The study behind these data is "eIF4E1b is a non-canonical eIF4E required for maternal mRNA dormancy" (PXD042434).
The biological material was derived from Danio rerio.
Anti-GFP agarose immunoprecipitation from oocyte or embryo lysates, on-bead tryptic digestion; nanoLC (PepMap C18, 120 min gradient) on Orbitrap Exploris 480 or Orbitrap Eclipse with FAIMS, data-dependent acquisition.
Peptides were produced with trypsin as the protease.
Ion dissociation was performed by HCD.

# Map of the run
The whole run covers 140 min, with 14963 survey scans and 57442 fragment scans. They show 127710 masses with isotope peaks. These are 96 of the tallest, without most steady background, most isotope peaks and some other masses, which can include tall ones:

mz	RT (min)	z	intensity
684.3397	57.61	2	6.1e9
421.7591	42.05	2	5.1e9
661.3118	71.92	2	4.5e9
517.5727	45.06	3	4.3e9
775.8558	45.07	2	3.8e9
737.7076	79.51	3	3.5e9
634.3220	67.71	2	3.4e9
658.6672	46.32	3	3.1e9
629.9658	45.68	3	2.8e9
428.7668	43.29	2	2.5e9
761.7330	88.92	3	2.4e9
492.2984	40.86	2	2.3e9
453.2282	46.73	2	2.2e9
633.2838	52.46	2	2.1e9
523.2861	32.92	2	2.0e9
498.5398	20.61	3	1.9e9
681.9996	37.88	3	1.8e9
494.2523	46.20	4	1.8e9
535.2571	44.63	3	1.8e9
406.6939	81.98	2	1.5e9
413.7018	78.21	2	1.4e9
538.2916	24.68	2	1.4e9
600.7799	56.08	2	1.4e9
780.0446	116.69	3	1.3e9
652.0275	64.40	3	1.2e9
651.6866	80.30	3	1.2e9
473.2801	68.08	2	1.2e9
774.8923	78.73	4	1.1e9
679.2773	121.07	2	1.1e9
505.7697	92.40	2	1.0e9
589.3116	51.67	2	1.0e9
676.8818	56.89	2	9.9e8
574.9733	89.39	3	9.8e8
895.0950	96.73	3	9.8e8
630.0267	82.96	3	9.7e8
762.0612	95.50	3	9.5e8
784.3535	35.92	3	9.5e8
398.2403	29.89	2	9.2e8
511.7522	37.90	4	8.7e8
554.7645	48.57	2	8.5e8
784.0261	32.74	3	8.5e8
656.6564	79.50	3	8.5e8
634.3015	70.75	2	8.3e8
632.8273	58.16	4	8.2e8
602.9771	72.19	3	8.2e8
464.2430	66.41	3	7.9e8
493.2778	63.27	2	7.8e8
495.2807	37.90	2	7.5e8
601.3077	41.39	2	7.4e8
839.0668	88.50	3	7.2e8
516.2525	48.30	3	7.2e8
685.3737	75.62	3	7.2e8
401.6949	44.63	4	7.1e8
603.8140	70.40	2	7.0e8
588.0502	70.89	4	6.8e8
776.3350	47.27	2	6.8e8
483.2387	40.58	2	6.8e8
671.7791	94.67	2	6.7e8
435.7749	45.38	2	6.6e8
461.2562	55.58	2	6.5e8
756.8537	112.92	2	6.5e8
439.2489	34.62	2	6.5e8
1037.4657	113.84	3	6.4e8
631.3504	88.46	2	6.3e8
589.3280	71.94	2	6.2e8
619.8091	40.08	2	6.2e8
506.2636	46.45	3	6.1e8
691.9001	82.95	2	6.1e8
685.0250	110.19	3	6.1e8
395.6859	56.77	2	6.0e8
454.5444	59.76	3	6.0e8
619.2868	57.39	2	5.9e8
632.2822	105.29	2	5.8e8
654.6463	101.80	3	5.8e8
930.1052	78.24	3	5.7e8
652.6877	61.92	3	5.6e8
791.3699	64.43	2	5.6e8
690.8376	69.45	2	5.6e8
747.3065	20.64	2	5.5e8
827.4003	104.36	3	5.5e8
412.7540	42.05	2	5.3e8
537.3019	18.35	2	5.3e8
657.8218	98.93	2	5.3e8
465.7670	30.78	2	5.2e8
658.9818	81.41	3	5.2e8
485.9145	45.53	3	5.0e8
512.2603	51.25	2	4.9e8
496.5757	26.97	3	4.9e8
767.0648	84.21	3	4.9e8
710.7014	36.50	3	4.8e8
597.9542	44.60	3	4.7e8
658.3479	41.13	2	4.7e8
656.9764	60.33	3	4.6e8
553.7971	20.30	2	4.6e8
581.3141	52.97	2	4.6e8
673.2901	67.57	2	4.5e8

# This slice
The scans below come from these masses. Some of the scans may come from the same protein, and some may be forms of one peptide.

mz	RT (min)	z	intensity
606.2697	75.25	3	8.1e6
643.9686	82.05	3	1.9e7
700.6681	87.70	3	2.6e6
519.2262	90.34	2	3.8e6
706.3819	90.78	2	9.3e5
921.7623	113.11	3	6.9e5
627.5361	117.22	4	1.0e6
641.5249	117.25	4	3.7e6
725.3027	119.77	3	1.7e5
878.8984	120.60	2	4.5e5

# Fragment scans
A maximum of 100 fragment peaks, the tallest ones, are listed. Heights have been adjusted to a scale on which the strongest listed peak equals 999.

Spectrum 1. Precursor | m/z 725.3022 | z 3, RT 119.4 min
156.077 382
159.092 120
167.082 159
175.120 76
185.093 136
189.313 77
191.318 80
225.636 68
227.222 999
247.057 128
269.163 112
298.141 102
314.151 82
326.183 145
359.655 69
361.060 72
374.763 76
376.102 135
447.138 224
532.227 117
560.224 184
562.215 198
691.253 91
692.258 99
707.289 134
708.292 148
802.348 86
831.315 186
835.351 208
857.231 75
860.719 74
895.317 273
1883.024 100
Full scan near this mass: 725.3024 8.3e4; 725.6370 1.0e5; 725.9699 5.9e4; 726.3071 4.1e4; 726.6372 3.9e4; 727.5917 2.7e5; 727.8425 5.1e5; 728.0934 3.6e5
Ion assignments: y1+ (156.077), y2+ (269.163), y3+ (326.183), y5+ (562.215), y6+ (691.253), y8+ (895.317), b2+ (247.057), b3+ (376.102), b4+ (447.138), b5+ (560.224), b6+ (707.289), b7+ (835.351), y8-CH4SO+ (831.315), a5+ (532.227), internal PS-H2O (167.082), internal PS (185.093), internal PEA (298.141)
ID: C[+45.9877]PEALFQPSFLGM[+15.9949]ESC[+45.9877]GIH
Match confidence: 0.90
From: Actin, cytoplasmic 1 (actba, Q7ZVI7) (or a close relative)

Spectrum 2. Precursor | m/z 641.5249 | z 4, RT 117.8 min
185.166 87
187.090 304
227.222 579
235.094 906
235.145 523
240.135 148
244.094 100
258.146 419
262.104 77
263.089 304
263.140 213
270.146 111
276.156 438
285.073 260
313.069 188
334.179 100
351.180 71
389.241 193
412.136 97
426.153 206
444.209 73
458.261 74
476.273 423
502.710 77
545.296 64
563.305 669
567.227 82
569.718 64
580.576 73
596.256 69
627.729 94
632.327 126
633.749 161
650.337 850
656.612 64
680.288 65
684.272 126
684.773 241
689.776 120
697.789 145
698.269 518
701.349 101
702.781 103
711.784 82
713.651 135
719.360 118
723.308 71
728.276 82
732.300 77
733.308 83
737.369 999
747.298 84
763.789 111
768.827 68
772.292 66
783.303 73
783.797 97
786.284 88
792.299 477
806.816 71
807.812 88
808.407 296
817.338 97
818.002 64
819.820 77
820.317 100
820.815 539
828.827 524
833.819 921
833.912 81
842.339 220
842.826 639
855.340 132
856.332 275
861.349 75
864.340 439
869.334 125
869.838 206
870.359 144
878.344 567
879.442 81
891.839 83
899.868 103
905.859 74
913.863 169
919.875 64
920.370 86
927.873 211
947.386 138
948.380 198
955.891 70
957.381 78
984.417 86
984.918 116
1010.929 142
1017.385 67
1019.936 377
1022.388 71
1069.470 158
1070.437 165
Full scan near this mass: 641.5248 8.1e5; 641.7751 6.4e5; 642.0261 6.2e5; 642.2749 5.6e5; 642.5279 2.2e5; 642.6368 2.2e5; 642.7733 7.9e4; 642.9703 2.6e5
Ion assignments: y2+ (276.156), y3+ (389.241), y4+ (476.273), y5+ (563.305), y6+ (650.337), y7+ (737.369), y8+ (808.407), y9+ (879.442), y16++ (870.359), y17++ (927.873), y18++ (984.417), y19++ (1019.936), y20++ (1069.470), b2+ (263.089), b3+ (426.153), b5+ (596.256), y2-H2O+ (258.146), y4-H2O+ (458.261), y5-H2O+ (545.296), y6-H2O+ (632.327), y7-H2O+ (719.360), y16-H2O++ (861.349), y19-H2O++ (1010.929), a2+ (235.094), internal SSS-H2O (244.094), internal SSS (262.104), internal YVA (334.179), internal C[+45.9877]YV (412.136), y18++ 13C (984.918)
ID: LC[Methylthio]YVALDFEQEMGTAASSSSLEK, carrying a calcium ion in place of two protons (+37.947 Da) at an undetermined site
Match confidence: 0.40
From: Actin, cytoplasmic 1 (actba, Q7ZVI7) (or a close relative), if the peptide is right

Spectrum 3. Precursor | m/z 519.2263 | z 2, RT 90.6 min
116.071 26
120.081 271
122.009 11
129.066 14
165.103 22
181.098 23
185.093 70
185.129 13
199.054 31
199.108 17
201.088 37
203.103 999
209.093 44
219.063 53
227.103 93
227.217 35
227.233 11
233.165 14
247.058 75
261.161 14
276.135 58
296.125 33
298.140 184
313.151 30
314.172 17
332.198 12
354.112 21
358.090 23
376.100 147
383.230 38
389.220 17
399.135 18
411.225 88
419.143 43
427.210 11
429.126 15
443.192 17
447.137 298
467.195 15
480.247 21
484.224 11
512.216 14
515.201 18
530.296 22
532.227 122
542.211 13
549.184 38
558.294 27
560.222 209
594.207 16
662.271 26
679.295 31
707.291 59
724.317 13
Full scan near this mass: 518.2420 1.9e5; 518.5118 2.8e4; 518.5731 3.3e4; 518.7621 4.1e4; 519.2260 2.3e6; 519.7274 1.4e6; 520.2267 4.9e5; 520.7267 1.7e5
Against scan 1, this peptide measures about 1136.45 Da lighter. Shared peaks include that scan's b2+, b3+, b4+, b5+ and b6+.
Ion assignments: y2+ (203.103), b2+ (247.058), b3+ (376.100), b4+ (447.137), b5+ (560.222), b6+ (707.291), y2-H2O+ (185.093), y3-H2O+ (313.151), b3-H2O+ (358.090), b4-H2O+ (429.126), b5-H2O+ (542.211), a1+ (122.009), a2+ (219.063), a4+ (419.143), a5+ (532.227), a6+ (679.295), internal AL (185.129), internal PE-CO (199.108), internal EA (201.088), internal PE-H2O (209.093), internal PE (227.103), internal LF-CO (233.165), internal LF (261.161), internal FQ (276.135), internal PEA (298.140), internal EAL (314.172), internal ALF (332.198), internal LFQ (389.220), internal PEAL (411.225), internal PEALF (558.294), immonium F (120.081)
ID: C[+45.9877]PEALFQPS
Match confidence: 0.90
From: Actin, cytoplasmic 1 (actba, Q7ZVI7) (or a close relative)

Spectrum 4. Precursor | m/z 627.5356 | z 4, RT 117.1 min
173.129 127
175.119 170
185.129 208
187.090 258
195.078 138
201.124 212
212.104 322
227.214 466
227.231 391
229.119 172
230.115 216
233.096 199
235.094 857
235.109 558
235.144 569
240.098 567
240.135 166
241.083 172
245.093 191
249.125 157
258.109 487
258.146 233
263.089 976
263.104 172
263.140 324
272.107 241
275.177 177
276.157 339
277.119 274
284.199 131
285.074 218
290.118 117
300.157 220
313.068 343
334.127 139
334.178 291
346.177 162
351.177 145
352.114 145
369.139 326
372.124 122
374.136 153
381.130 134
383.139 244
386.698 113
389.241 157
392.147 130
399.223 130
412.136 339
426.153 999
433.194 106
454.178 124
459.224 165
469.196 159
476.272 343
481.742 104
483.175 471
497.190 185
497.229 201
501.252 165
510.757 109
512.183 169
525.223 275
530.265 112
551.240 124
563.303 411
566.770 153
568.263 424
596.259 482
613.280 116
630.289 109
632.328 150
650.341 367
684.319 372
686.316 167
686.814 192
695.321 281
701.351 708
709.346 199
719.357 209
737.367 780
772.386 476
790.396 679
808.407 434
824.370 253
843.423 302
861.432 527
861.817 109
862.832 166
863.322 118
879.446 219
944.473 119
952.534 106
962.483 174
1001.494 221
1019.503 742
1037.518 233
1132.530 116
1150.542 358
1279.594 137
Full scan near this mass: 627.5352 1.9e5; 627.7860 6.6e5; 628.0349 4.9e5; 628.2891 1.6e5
Ion assignments: y2+ (276.157), y3+ (389.241), y4+ (476.272), y5+ (563.303), y6+ (650.341), y7+ (737.367), y8+ (808.407), y9+ (879.446), y10+ (962.483), y10++ (481.742), y11+ (1019.503), y12+ (1150.542), y13+ (1279.594), b2+ (263.089), b3+ (426.153), b4+ (525.223), b5+ (596.259), b6+ (709.346), b7+ (824.370), y2-H2O+ (258.146), y6-H2O+ (632.328), y7-H2O+ (719.357), y8-H2O+ (790.396), y9-H2O+ (861.432), y10-H2O+ (944.473), y11-H2O+ (1001.494), y11-H2O++ (501.252), y12-H2O+ (1132.530), y12-H2O++ (566.770), y14-H2O++ (695.321), a2+ (235.094), a4+ (497.229), a5+ (568.263), internal SL-CO (173.129), internal AL (185.129), internal SL (201.124), internal GT[-18.0106]A (212.104), internal LD (229.119), internal AAS (230.115), internal DF-CO (235.109), internal YV-CO (235.144), internal EQ-H2O (240.098), internal FE-CO (249.125), internal EQ (258.109), internal DF (263.104), internal YV (263.140), internal MGT[-18.0106] (272.107), internal FE (277.119), internal VAL (284.199), internal C[+45.9877]Y-CO (285.074), internal ALD (300.157), internal C[+45.9877]Y (313.068), internal YVA (334.178), internal DFE-H2O (374.136), internal DFE (392.147), internal VALD (399.223), internal C[+45.9877]YV (412.136), internal C[+45.9877]YVA (483.175)
ID: LC[+45.9877]YVALDFEQEMGT[-18.0106]AASSSSLEK
Match confidence: 0.25
Alternatives: LC[+45.9877]YVALDFEQEMGTAAS[-18.0106]SSSLEK (prob. 0.10)
Too few site-determining ions to place the modification firmly.
From: Actin, cytoplasmic 1 (actba, Q7ZVI7) (or a close relative), if the peptide is right

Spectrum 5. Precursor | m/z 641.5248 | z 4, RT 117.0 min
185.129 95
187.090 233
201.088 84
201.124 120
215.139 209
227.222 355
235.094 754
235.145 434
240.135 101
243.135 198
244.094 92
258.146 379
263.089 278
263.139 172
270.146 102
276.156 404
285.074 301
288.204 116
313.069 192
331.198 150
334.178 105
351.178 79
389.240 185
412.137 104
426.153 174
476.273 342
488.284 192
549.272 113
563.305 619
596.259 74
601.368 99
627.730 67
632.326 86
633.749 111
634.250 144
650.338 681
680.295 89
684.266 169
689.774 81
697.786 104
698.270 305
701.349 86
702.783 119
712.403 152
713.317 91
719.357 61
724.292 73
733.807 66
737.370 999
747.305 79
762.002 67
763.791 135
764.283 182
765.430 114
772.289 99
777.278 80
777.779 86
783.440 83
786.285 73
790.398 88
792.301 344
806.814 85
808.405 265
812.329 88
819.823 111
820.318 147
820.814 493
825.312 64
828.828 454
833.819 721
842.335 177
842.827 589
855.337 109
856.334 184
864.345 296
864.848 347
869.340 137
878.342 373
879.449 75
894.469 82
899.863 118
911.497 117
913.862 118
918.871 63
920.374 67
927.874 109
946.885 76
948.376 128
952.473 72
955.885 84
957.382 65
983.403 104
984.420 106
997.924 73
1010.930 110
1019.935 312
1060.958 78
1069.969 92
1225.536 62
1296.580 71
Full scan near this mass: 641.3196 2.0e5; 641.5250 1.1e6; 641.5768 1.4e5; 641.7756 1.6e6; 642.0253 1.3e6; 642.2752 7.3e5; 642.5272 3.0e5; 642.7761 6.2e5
Ion assignments: y2+ (276.156), y3+ (389.240), y4+ (476.273), y5+ (563.305), y6+ (650.338), y7+ (737.370), y8+ (808.405), y9+ (879.449), y17++ (927.874), y18++ (984.420), y19++ (1019.935), b2+ (263.089), b3+ (426.153), b5+ (596.259), y2-H2O+ (258.146), y6-H2O+ (632.326), y7-H2O+ (719.357), y8-H2O+ (790.398), y17-H2O++ (918.871), y19-H2O++ (1010.930), y20-NH3++ (1060.958), a2+ (235.094), internal YVA (334.178), internal C[+45.9877]YV (412.137)
ID: LC[Methylthio]YVALDFEQEMGTAASSSSLEK and a calcium ion in place of two protons (+37.947 Da), position not fixed by the fragments
Match confidence: 0.40
From: Actin, cytoplasmic 1 (actba, Q7ZVI7) (or a close relative), if the peptide is right

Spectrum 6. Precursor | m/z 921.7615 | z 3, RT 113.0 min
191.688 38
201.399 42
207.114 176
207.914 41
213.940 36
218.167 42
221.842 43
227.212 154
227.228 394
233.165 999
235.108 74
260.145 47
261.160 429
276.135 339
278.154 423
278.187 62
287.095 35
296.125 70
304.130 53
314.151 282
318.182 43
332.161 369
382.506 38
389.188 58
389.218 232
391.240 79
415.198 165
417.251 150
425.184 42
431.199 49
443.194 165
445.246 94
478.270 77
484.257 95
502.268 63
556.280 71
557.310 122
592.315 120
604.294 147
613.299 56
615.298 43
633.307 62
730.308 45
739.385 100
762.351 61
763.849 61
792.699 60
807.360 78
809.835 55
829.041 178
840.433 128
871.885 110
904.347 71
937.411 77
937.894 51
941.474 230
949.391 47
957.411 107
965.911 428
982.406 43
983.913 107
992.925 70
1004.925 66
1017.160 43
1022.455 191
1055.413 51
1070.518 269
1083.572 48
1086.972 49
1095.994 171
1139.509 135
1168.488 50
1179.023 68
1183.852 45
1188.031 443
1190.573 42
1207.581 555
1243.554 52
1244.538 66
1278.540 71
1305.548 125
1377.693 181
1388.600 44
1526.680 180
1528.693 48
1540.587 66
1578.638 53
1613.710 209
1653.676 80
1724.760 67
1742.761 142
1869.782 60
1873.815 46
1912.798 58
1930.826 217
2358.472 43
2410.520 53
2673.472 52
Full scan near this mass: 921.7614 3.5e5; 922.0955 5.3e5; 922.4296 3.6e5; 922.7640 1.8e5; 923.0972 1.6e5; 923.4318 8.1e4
Ion assignments: y2+ (278.154), y3+ (391.240), y4+ (478.270), y5+ (592.315), y6+ (739.385), y7+ (840.433), y8+ (941.474), y9+ (1070.518), y10+ (1207.581), y10++ (604.294), y12+ (1377.693), y13+ (1526.680), y13++ (763.849), y14+ (1613.710), y14++ (807.360), y15+ (1742.761), y15++ (871.885), y16+ (1873.815), y16++ (937.411), y17+ (1930.826), y17++ (965.911), y18++ (1022.455), y19++ (1095.994), y20++ (1139.509), y21++ (1188.031), b2+ (261.160), b3+ (389.218), b22++ (1243.554), y2-H2O+ (260.145), y10-NH3+ (1190.573), y15-H2O+ (1724.760), y17-H2O+ (1912.798), y17-NH3++ (957.411), y19-H2O++ (1086.972), y21-H2O++ (1179.023), b5-NH3+ (556.280), a2+ (233.165), internal SF-CO (207.114), internal SF (235.108), internal FQ (276.135), internal PSF-H2O (314.151), internal FLG (318.182), internal PSF (332.161), internal LGME (431.199), internal PSFL (445.246), internal PSFLG (502.268), internal PSFLGM (633.307)
ID: LFQPSFLGMESC[+45.9877]GIHETTFNSIMK
Match confidence: 0.90
From: Actin, cytoplasmic 1 (actba, Q7ZVI7) (or a close relative)

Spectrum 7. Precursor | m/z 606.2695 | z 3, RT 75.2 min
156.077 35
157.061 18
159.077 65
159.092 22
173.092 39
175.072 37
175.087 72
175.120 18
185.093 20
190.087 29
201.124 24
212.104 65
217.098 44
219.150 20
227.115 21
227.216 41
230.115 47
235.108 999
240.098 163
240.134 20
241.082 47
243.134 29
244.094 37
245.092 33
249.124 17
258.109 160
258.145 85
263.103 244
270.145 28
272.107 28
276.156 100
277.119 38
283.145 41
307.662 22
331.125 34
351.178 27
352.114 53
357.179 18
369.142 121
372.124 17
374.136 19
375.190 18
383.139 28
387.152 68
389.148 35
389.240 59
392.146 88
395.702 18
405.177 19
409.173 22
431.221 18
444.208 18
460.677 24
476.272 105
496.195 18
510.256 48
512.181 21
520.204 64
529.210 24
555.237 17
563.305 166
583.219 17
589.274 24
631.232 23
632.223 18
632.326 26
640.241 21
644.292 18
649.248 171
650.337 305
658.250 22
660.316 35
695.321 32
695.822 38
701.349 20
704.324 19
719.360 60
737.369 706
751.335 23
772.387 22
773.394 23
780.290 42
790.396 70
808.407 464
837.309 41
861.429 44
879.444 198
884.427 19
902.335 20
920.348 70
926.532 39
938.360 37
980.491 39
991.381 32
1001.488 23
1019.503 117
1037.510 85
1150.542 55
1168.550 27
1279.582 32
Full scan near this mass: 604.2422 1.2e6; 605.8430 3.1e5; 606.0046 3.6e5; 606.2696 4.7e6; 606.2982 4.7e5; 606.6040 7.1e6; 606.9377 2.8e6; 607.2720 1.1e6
Ion assignments: y2+ (276.156), y3+ (389.240), y4+ (476.272), y5+ (563.305), y6+ (650.337), y7+ (737.369), y8+ (808.407), y9+ (879.444), y10+ (980.491), y11+ (1037.510), y12+ (1168.550), b2+ (263.103), b3+ (392.146), b4+ (520.204), b5+ (649.248), b6+ (780.290), b7+ (837.309), b8+ (938.360), y2-H2O+ (258.145), y6-H2O+ (632.326), y7-H2O+ (719.360), y8-H2O+ (790.396), y8-H2O++ (395.702), y9-H2O+ (861.429), y9-H2O++ (431.221), y11-H2O+ (1019.503), y11-H2O++ (510.256), y12-H2O+ (1150.542), y13-H2O+ (1279.582), y14-H2O++ (704.324), b2-H2O+ (245.092), b3-H2O+ (374.136), b5-H2O+ (631.232), b5-NH3+ (632.223), b8-H2O+ (920.348), b9-H2O+ (991.381), a2+ (235.108), internal SS-H2O (157.061), internal GT (159.077), internal TA (173.092), internal SS (175.072), internal SL (201.124), internal GTA-H2O (212.104), internal GTA (230.115), internal EQ-H2O (240.098), internal LE (243.134), internal FE-CO (249.124), internal EQ (258.109), internal FE (277.119), internal EQE-H2O (369.142), internal SSSL (375.190), internal EQE (387.152), internal QEM (389.148), internal FEQ (405.177)
ID: DFEQEMGTAASSSSLEK
Match confidence: 0.99
From: Actin, cytoplasmic 1 (actba, Q7ZVI7) (or a close relative)

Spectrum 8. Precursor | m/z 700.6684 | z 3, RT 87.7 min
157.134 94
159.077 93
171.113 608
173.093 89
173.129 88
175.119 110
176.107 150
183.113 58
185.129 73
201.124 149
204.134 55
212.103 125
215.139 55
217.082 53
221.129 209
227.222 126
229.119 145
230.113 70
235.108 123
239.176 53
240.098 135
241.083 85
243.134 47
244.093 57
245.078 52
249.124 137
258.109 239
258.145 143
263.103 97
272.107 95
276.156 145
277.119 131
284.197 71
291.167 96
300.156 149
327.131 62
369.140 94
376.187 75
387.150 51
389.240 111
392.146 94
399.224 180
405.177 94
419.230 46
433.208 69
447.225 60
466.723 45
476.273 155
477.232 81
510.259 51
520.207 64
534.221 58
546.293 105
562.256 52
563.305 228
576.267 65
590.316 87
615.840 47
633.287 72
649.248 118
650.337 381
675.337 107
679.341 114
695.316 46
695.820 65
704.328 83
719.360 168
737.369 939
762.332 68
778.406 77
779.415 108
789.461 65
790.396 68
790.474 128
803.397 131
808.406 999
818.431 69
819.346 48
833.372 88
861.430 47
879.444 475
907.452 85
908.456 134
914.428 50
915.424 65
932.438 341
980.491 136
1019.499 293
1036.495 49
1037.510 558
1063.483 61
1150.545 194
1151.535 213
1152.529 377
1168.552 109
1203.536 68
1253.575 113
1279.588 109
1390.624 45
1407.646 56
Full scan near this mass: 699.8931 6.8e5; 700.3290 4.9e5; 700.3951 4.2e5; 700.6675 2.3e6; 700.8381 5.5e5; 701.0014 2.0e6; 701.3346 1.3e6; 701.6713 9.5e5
Against scan 7, the neutral mass is about 283.20 Da heavier. Recurring here: that scan's y5+, y6+, y7+, y8+, y9+, y10+, y11+ and y12+. Shifted by that mass: scan 7's b2+ to 546.293 (b5+ here), b3+ to 675.337 (b6+ here), b4+ to 803.397 (b7+ here), b5+ to 932.438 (b8+ here), b6+ to 1063.483 (b9+ here).
Ion assignments: y2+ (276.156), y3+ (389.240), y4+ (476.273), y5+ (563.305), y6+ (650.337), y7+ (737.369), y8+ (808.406), y9+ (879.444), y10+ (980.491), y11+ (1037.510), y12+ (1168.552), b2+ (171.113), b3+ (284.197), b4+ (399.224), b5+ (546.293), b6+ (675.337), b7+ (803.397), b8+ (932.438), b9+ (1063.483), y2-H2O+ (258.145), y7-H2O+ (719.360), y8-H2O+ (790.396), y9-H2O+ (861.430), y11-H2O+ (1019.499), y11-H2O++ (510.259), y12-H2O+ (1150.545), y12-NH3+ (1151.535), y12-NH3++ (576.267), y13-H2O+ (1279.588), y14-H2O+ (1407.646), y14-H2O++ (704.328), b8-H2O+ (914.428), b11-H2O+ (1203.536), internal AL-CO (157.134), internal GT (159.077), internal TA (173.093), internal SL-CO (173.129), internal SL-H2O (183.113), internal AL (185.129), internal SL (201.124), internal GTA-H2O (212.103), internal LE-CO (215.139), internal LD (229.119), internal GTA (230.113), internal DF-CO (235.108), internal EQ-H2O (240.098), internal LE (243.134), internal FE-CO (249.124), internal EQ (258.109), internal DF (263.103), internal FE (277.119), internal ALD (300.156), internal EQE-H2O (369.140), internal LDF (376.187), internal EQE (387.150), internal DFE (392.146), internal FEQ (405.177), internal ALDF (447.225), internal DFEQ (520.207), internal FEQE (534.221)
ID: VALDFEQEMGTAASSSSLEK
Match confidence: 0.99
From: Actin, cytoplasmic 1 (actba, Q7ZVI7) (or a close relative)

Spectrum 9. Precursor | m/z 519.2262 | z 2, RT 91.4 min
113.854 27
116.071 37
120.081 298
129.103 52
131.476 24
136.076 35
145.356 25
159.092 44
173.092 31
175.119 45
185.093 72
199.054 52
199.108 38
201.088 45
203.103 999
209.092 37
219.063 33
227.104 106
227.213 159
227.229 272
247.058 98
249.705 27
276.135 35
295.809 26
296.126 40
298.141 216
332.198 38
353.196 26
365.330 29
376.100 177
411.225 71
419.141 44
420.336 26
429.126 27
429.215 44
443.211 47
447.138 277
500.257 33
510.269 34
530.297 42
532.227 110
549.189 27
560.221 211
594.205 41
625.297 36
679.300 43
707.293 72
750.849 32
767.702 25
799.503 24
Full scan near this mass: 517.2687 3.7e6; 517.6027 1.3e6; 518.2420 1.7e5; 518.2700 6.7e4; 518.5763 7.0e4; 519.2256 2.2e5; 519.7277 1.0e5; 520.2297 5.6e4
Same precursor as scan 3. Recurring here: that scan's b2+, b3+, b4+, b5+, b6+ and y2+.
Ion assignments: y2+ (203.103), b2+ (247.058), b3+ (376.100), b4+ (447.138), b5+ (560.221), b6+ (707.293), y2-H2O+ (185.093), b4-H2O+ (429.126), a2+ (219.063), a4+ (419.141), a5+ (532.227), a6+ (679.300), internal EA-CO (173.092), internal PE-CO (199.108), internal EA (201.088), internal PE-H2O (209.092), internal PE (227.104), internal FQ (276.135), internal PEA (298.141), internal ALF (332.198), internal PEAL (411.225), immonium F (120.081)
ID: C[+45.9877]PEALFQPS
Match confidence: 0.85
From: Actin, cytoplasmic 1 (actba, Q7ZVI7) (or a close relative)

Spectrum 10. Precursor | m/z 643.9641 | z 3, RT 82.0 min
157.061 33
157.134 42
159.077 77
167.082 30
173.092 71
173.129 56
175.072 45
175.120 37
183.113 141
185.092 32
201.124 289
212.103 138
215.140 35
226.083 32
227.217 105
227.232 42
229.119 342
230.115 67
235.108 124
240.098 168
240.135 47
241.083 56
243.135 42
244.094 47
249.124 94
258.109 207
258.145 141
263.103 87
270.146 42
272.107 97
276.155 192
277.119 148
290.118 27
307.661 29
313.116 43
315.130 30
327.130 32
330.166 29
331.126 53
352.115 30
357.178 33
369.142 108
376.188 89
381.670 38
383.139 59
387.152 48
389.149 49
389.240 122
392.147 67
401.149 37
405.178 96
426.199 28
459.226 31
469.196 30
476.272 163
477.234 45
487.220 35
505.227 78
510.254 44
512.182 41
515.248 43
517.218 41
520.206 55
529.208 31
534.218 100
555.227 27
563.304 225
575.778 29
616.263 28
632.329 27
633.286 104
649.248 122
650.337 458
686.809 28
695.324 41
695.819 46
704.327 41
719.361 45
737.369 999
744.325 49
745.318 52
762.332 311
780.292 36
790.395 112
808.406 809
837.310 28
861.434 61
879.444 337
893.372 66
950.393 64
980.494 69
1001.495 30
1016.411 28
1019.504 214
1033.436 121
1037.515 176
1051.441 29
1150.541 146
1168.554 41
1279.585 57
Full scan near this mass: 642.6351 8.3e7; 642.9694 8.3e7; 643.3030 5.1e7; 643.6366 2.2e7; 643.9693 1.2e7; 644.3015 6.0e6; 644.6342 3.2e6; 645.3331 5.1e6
Compared with scan 7, the neutral mass is about 113.08 Da heavier. Shared peaks include scan 7's y5+, y6+, y7+, y8+, y9+, y10+, y11+ and y12+. Shifted by that mass: that scan's b2+ to 376.188 (b3+ here), b3+ to 505.227 (b4+ here), b4+ to 633.286 (b5+ here), b5+ to 762.332 (b6+ here), b6+ to 893.372 (b7+ here).
Ion assignments: y2+ (276.155), y3+ (389.240), y4+ (476.272), y5+ (563.304), y6+ (650.337), y7+ (737.369), y8+ (808.406), y9+ (879.444), y10+ (980.494), y11+ (1037.515), y12+ (1168.554), b2+ (229.119), b3+ (376.188), b4+ (505.227), b5+ (633.286), b6+ (762.332), b7+ (893.372), b8+ (950.393), b9+ (1051.441), y2-H2O+ (258.145), y6-H2O+ (632.329), y7-H2O+ (719.361), y8-H2O+ (790.395), y9-H2O+ (861.434), y11-H2O+ (1019.504), y11-H2O++ (510.254), y12-H2O+ (1150.541), y12-H2O++ (575.778), y13-H2O+ (1279.585), y14-H2O++ (704.327), b4-H2O+ (487.220), b5-NH3+ (616.263), b6-H2O+ (744.325), b9-H2O+ (1033.436), a2+ (201.124), a4+ (477.234), internal SS-H2O (157.061), internal GT (159.077), internal TA (173.092), internal SS (175.072), internal GTA-H2O (212.103), internal LE-CO (215.140), internal GTA (230.115), internal DF-CO (235.108), internal EQ-H2O (240.098), internal LE (243.135), internal FE-CO (249.124), internal EQ (258.109), internal DF (263.103), internal MGT-H2O (272.107), internal FE (277.119), internal MGT (290.118), internal SLE (330.166), internal EQE-H2O (369.142), internal EQE (387.152), internal QEM (389.149), internal DFE (392.147), internal FEQ (405.178), internal DFEQ (520.206), internal FEQE (534.218)
ID: LDFEQEMGTAASSSSLEK
Match confidence: 0.99
From: Actin, cytoplasmic 1 (actba, Q7ZVI7) (or a close relative)

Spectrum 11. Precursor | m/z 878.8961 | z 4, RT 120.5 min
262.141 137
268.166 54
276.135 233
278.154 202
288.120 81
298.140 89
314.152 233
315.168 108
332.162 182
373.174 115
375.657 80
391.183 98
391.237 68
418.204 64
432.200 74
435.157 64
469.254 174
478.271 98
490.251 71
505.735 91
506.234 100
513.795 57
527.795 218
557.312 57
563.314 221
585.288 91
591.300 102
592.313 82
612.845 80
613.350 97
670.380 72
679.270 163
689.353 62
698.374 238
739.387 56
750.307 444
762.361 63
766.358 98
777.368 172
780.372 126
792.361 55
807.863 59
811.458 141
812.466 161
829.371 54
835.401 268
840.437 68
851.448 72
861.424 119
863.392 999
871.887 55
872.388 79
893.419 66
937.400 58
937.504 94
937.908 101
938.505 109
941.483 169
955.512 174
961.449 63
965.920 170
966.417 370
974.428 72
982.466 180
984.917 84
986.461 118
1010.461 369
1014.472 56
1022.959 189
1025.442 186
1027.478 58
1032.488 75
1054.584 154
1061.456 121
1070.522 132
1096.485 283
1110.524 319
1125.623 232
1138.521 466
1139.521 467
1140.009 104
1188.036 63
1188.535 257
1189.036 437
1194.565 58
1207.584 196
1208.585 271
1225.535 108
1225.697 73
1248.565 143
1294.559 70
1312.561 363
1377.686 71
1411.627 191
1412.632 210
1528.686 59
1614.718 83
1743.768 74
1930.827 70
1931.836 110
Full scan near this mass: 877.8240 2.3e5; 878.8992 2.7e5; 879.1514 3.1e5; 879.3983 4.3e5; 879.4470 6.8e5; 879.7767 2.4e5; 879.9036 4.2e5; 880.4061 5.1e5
Against scan 6, the neutral mass is about 749.29 Da heavier. The peaks in common include that scan's y10+, y12+, y15++, y16++, y17+, y17++, y20++ and y21++. Moved by the same mass: scan 6's b2+ to 1010.461 (b8+ here), b3+ to 1138.521 (b9+ here).
Ion assignments: y2+ (278.154), y3+ (391.237), y4+ (478.271), y5+ (592.313), y6+ (739.387), y7+ (840.437), y8+ (941.483), y9+ (1070.522), y10+ (1207.584), y12+ (1377.686), y12++ (689.353), y15++ (871.887), y16++ (937.400), y17+ (1930.827), y17++ (965.920), y20++ (1139.521), y21++ (1188.036), y21+++ (792.361), b5+ (679.270), b6+ (750.307), b6++ (375.657), b7+ (863.392), b7++ (432.200), b8+ (1010.461), b8++ (505.735), b9+ (1138.521), b25+++ (974.428), a7+ (835.401), a8+ (982.466), a9+ (1110.524), internal PEA (298.140), internal PSF-H2O (314.152), internal NSI (315.168), internal PSF (332.162), b8++ 13C (506.234), y15++ 13C (872.388), y16++ 13C (937.908), y17++ 13C (966.417), y10+ 13C (1208.585), y17+ 13C (1931.836)
ID: FRC[+45.9877]PEALFQPSFLGMESC[+45.9877]GIHETTFNSIMK
Match confidence: 0.90
From: Actin, cytoplasmic 1 (actba, Q7ZVI7) (or a close relative)
Probable co-eluting peptide: SPISEALISGVAVVSEAM[Oxidation]TGETVEDK [z=3] - y2+ (262.141), y3+ (391.183), y4+ (490.251), b6+ (585.288), y5+ (591.300), b7+ (698.374), y7+ (777.368), b8+ (811.458), b10+ (955.512), y9+ (1025.442), b11+ (1054.584), y10+ (1096.485), b12+ (1125.623), y11+ (1225.535), y12+ (1312.561), y13+ (1411.627)

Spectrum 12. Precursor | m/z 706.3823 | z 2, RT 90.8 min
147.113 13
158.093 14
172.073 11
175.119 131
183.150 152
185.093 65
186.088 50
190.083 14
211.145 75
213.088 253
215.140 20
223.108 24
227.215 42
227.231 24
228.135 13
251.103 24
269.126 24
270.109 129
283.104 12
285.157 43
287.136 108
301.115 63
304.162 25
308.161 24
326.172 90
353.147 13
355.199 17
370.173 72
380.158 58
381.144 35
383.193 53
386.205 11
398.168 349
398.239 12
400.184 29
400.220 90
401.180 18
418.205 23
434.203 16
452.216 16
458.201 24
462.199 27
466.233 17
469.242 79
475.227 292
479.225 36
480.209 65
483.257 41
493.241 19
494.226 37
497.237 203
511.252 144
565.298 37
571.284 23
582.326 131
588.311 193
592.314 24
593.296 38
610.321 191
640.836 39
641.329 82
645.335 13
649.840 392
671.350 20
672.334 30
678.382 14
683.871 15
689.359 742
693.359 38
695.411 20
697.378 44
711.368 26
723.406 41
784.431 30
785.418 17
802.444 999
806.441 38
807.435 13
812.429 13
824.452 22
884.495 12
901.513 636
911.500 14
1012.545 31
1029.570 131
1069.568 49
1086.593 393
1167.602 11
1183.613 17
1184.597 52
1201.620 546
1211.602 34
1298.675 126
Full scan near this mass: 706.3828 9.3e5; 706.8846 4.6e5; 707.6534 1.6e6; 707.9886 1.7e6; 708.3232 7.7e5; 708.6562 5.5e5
Ion assignments: y1+ (175.119), y2+ (304.162), y3+ (418.205), y4+ (475.227), y5+ (588.311), y6+ (689.359), y7+ (802.444), y8+ (901.513), y9+ (1029.570), y10+ (1086.593), y11+ (1201.620), y12+ (1298.675), y12++ (649.840), b2+ (211.145), b3+ (326.172), b4+ (383.193), b5+ (511.252), b6+ (610.321), b7+ (723.406), b8+ (824.452), y1-NH3+ (158.093), y2-NH3+ (287.136), y3-NH3+ (401.180), y4-NH3+ (458.201), y5-NH3+ (571.284), y6-H2O+ (671.350), y6-NH3+ (672.334), y7-H2O+ (784.431), y7-NH3+ (785.418), y9-NH3+ (1012.545), y10-NH3+ (1069.568), y11-H2O+ (1183.613), y11-NH3+ (1184.597), y12-H2O++ (640.836), y12-NH3++ (641.329), b3-H2O+ (308.161), b5-H2O+ (493.241), b5-NH3+ (494.226), b6-H2O+ (592.314), b6-NH3+ (593.296), b8-H2O+ (806.441), b8-NH3+ (807.435), a2+ (183.150), a4+ (355.199), a5+ (483.257), a6+ (582.326), a7+ (695.411), precursor-H2O++ (697.378), internal GN (172.073), internal PD-CO (185.093), internal GQ (186.088), internal PD (213.088), internal IT (215.140), internal QV (228.135), internal PDG (270.109), internal GQV (285.157), internal DGQ (301.115), internal TIGN (386.205), internal PDGQ (398.168), internal GQVI (398.239), internal DGQV (400.184), internal PDGQV (497.237)
ID: LPDGQVITIGNER
Match confidence: 0.99
From: Actin, cytoplasmic 1 (actba, Q7ZVI7) (or a close relative)

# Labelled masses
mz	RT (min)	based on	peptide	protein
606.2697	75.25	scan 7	DFEQEMGTAASSSSLEK	actba (or a close relative)
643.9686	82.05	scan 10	LDFEQEMGTAASSSSLEK	actba (or a close relative)
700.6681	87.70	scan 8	VALDFEQEMGTAASSSSLEK	actba (or a close relative)
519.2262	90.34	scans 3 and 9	C[+45.9877]PEALFQPS	actba (or a close relative)
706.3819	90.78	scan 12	LPDGQVITIGNER	actba (or a close relative)
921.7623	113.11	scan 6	LFQPSFLGMESC[+45.9877]GIHETTFNSIMK	actba (or a close relative)
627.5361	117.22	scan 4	LC[+45.9877]YVALDFEQEMGT[-18.0106]AASSSSLEK (only a guess)	actba (or a close relative), if the peptide is right
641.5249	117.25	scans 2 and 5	LC[Methylthio]YVALDFEQEMGTAASSSSLEK, carrying a calcium ion in place of two protons (+37.947 Da) at an undetermined site (only a guess)	actba (or a close relative), if the peptide is right
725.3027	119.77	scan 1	C[+45.9877]PEALFQPSFLGM[+15.9949]ESC[+45.9877]GIH	actba (or a close relative)
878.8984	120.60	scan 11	FRC[+45.9877]PEALFQPSFLGMESC[+45.9877]GIHETTFNSIMK	actba (or a close relative)

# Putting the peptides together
- Scans 1, 3, 6, 7, 8, 9, 10, 11 and 12: 8 peptides of Actin, cytoplasmic 1 (actba, Q7ZVI7). These scans cover residues 219-238 and 242-284 of its 375 residues. Each could also come from a close relative. Scans 2, 4 and 5 may belong here too.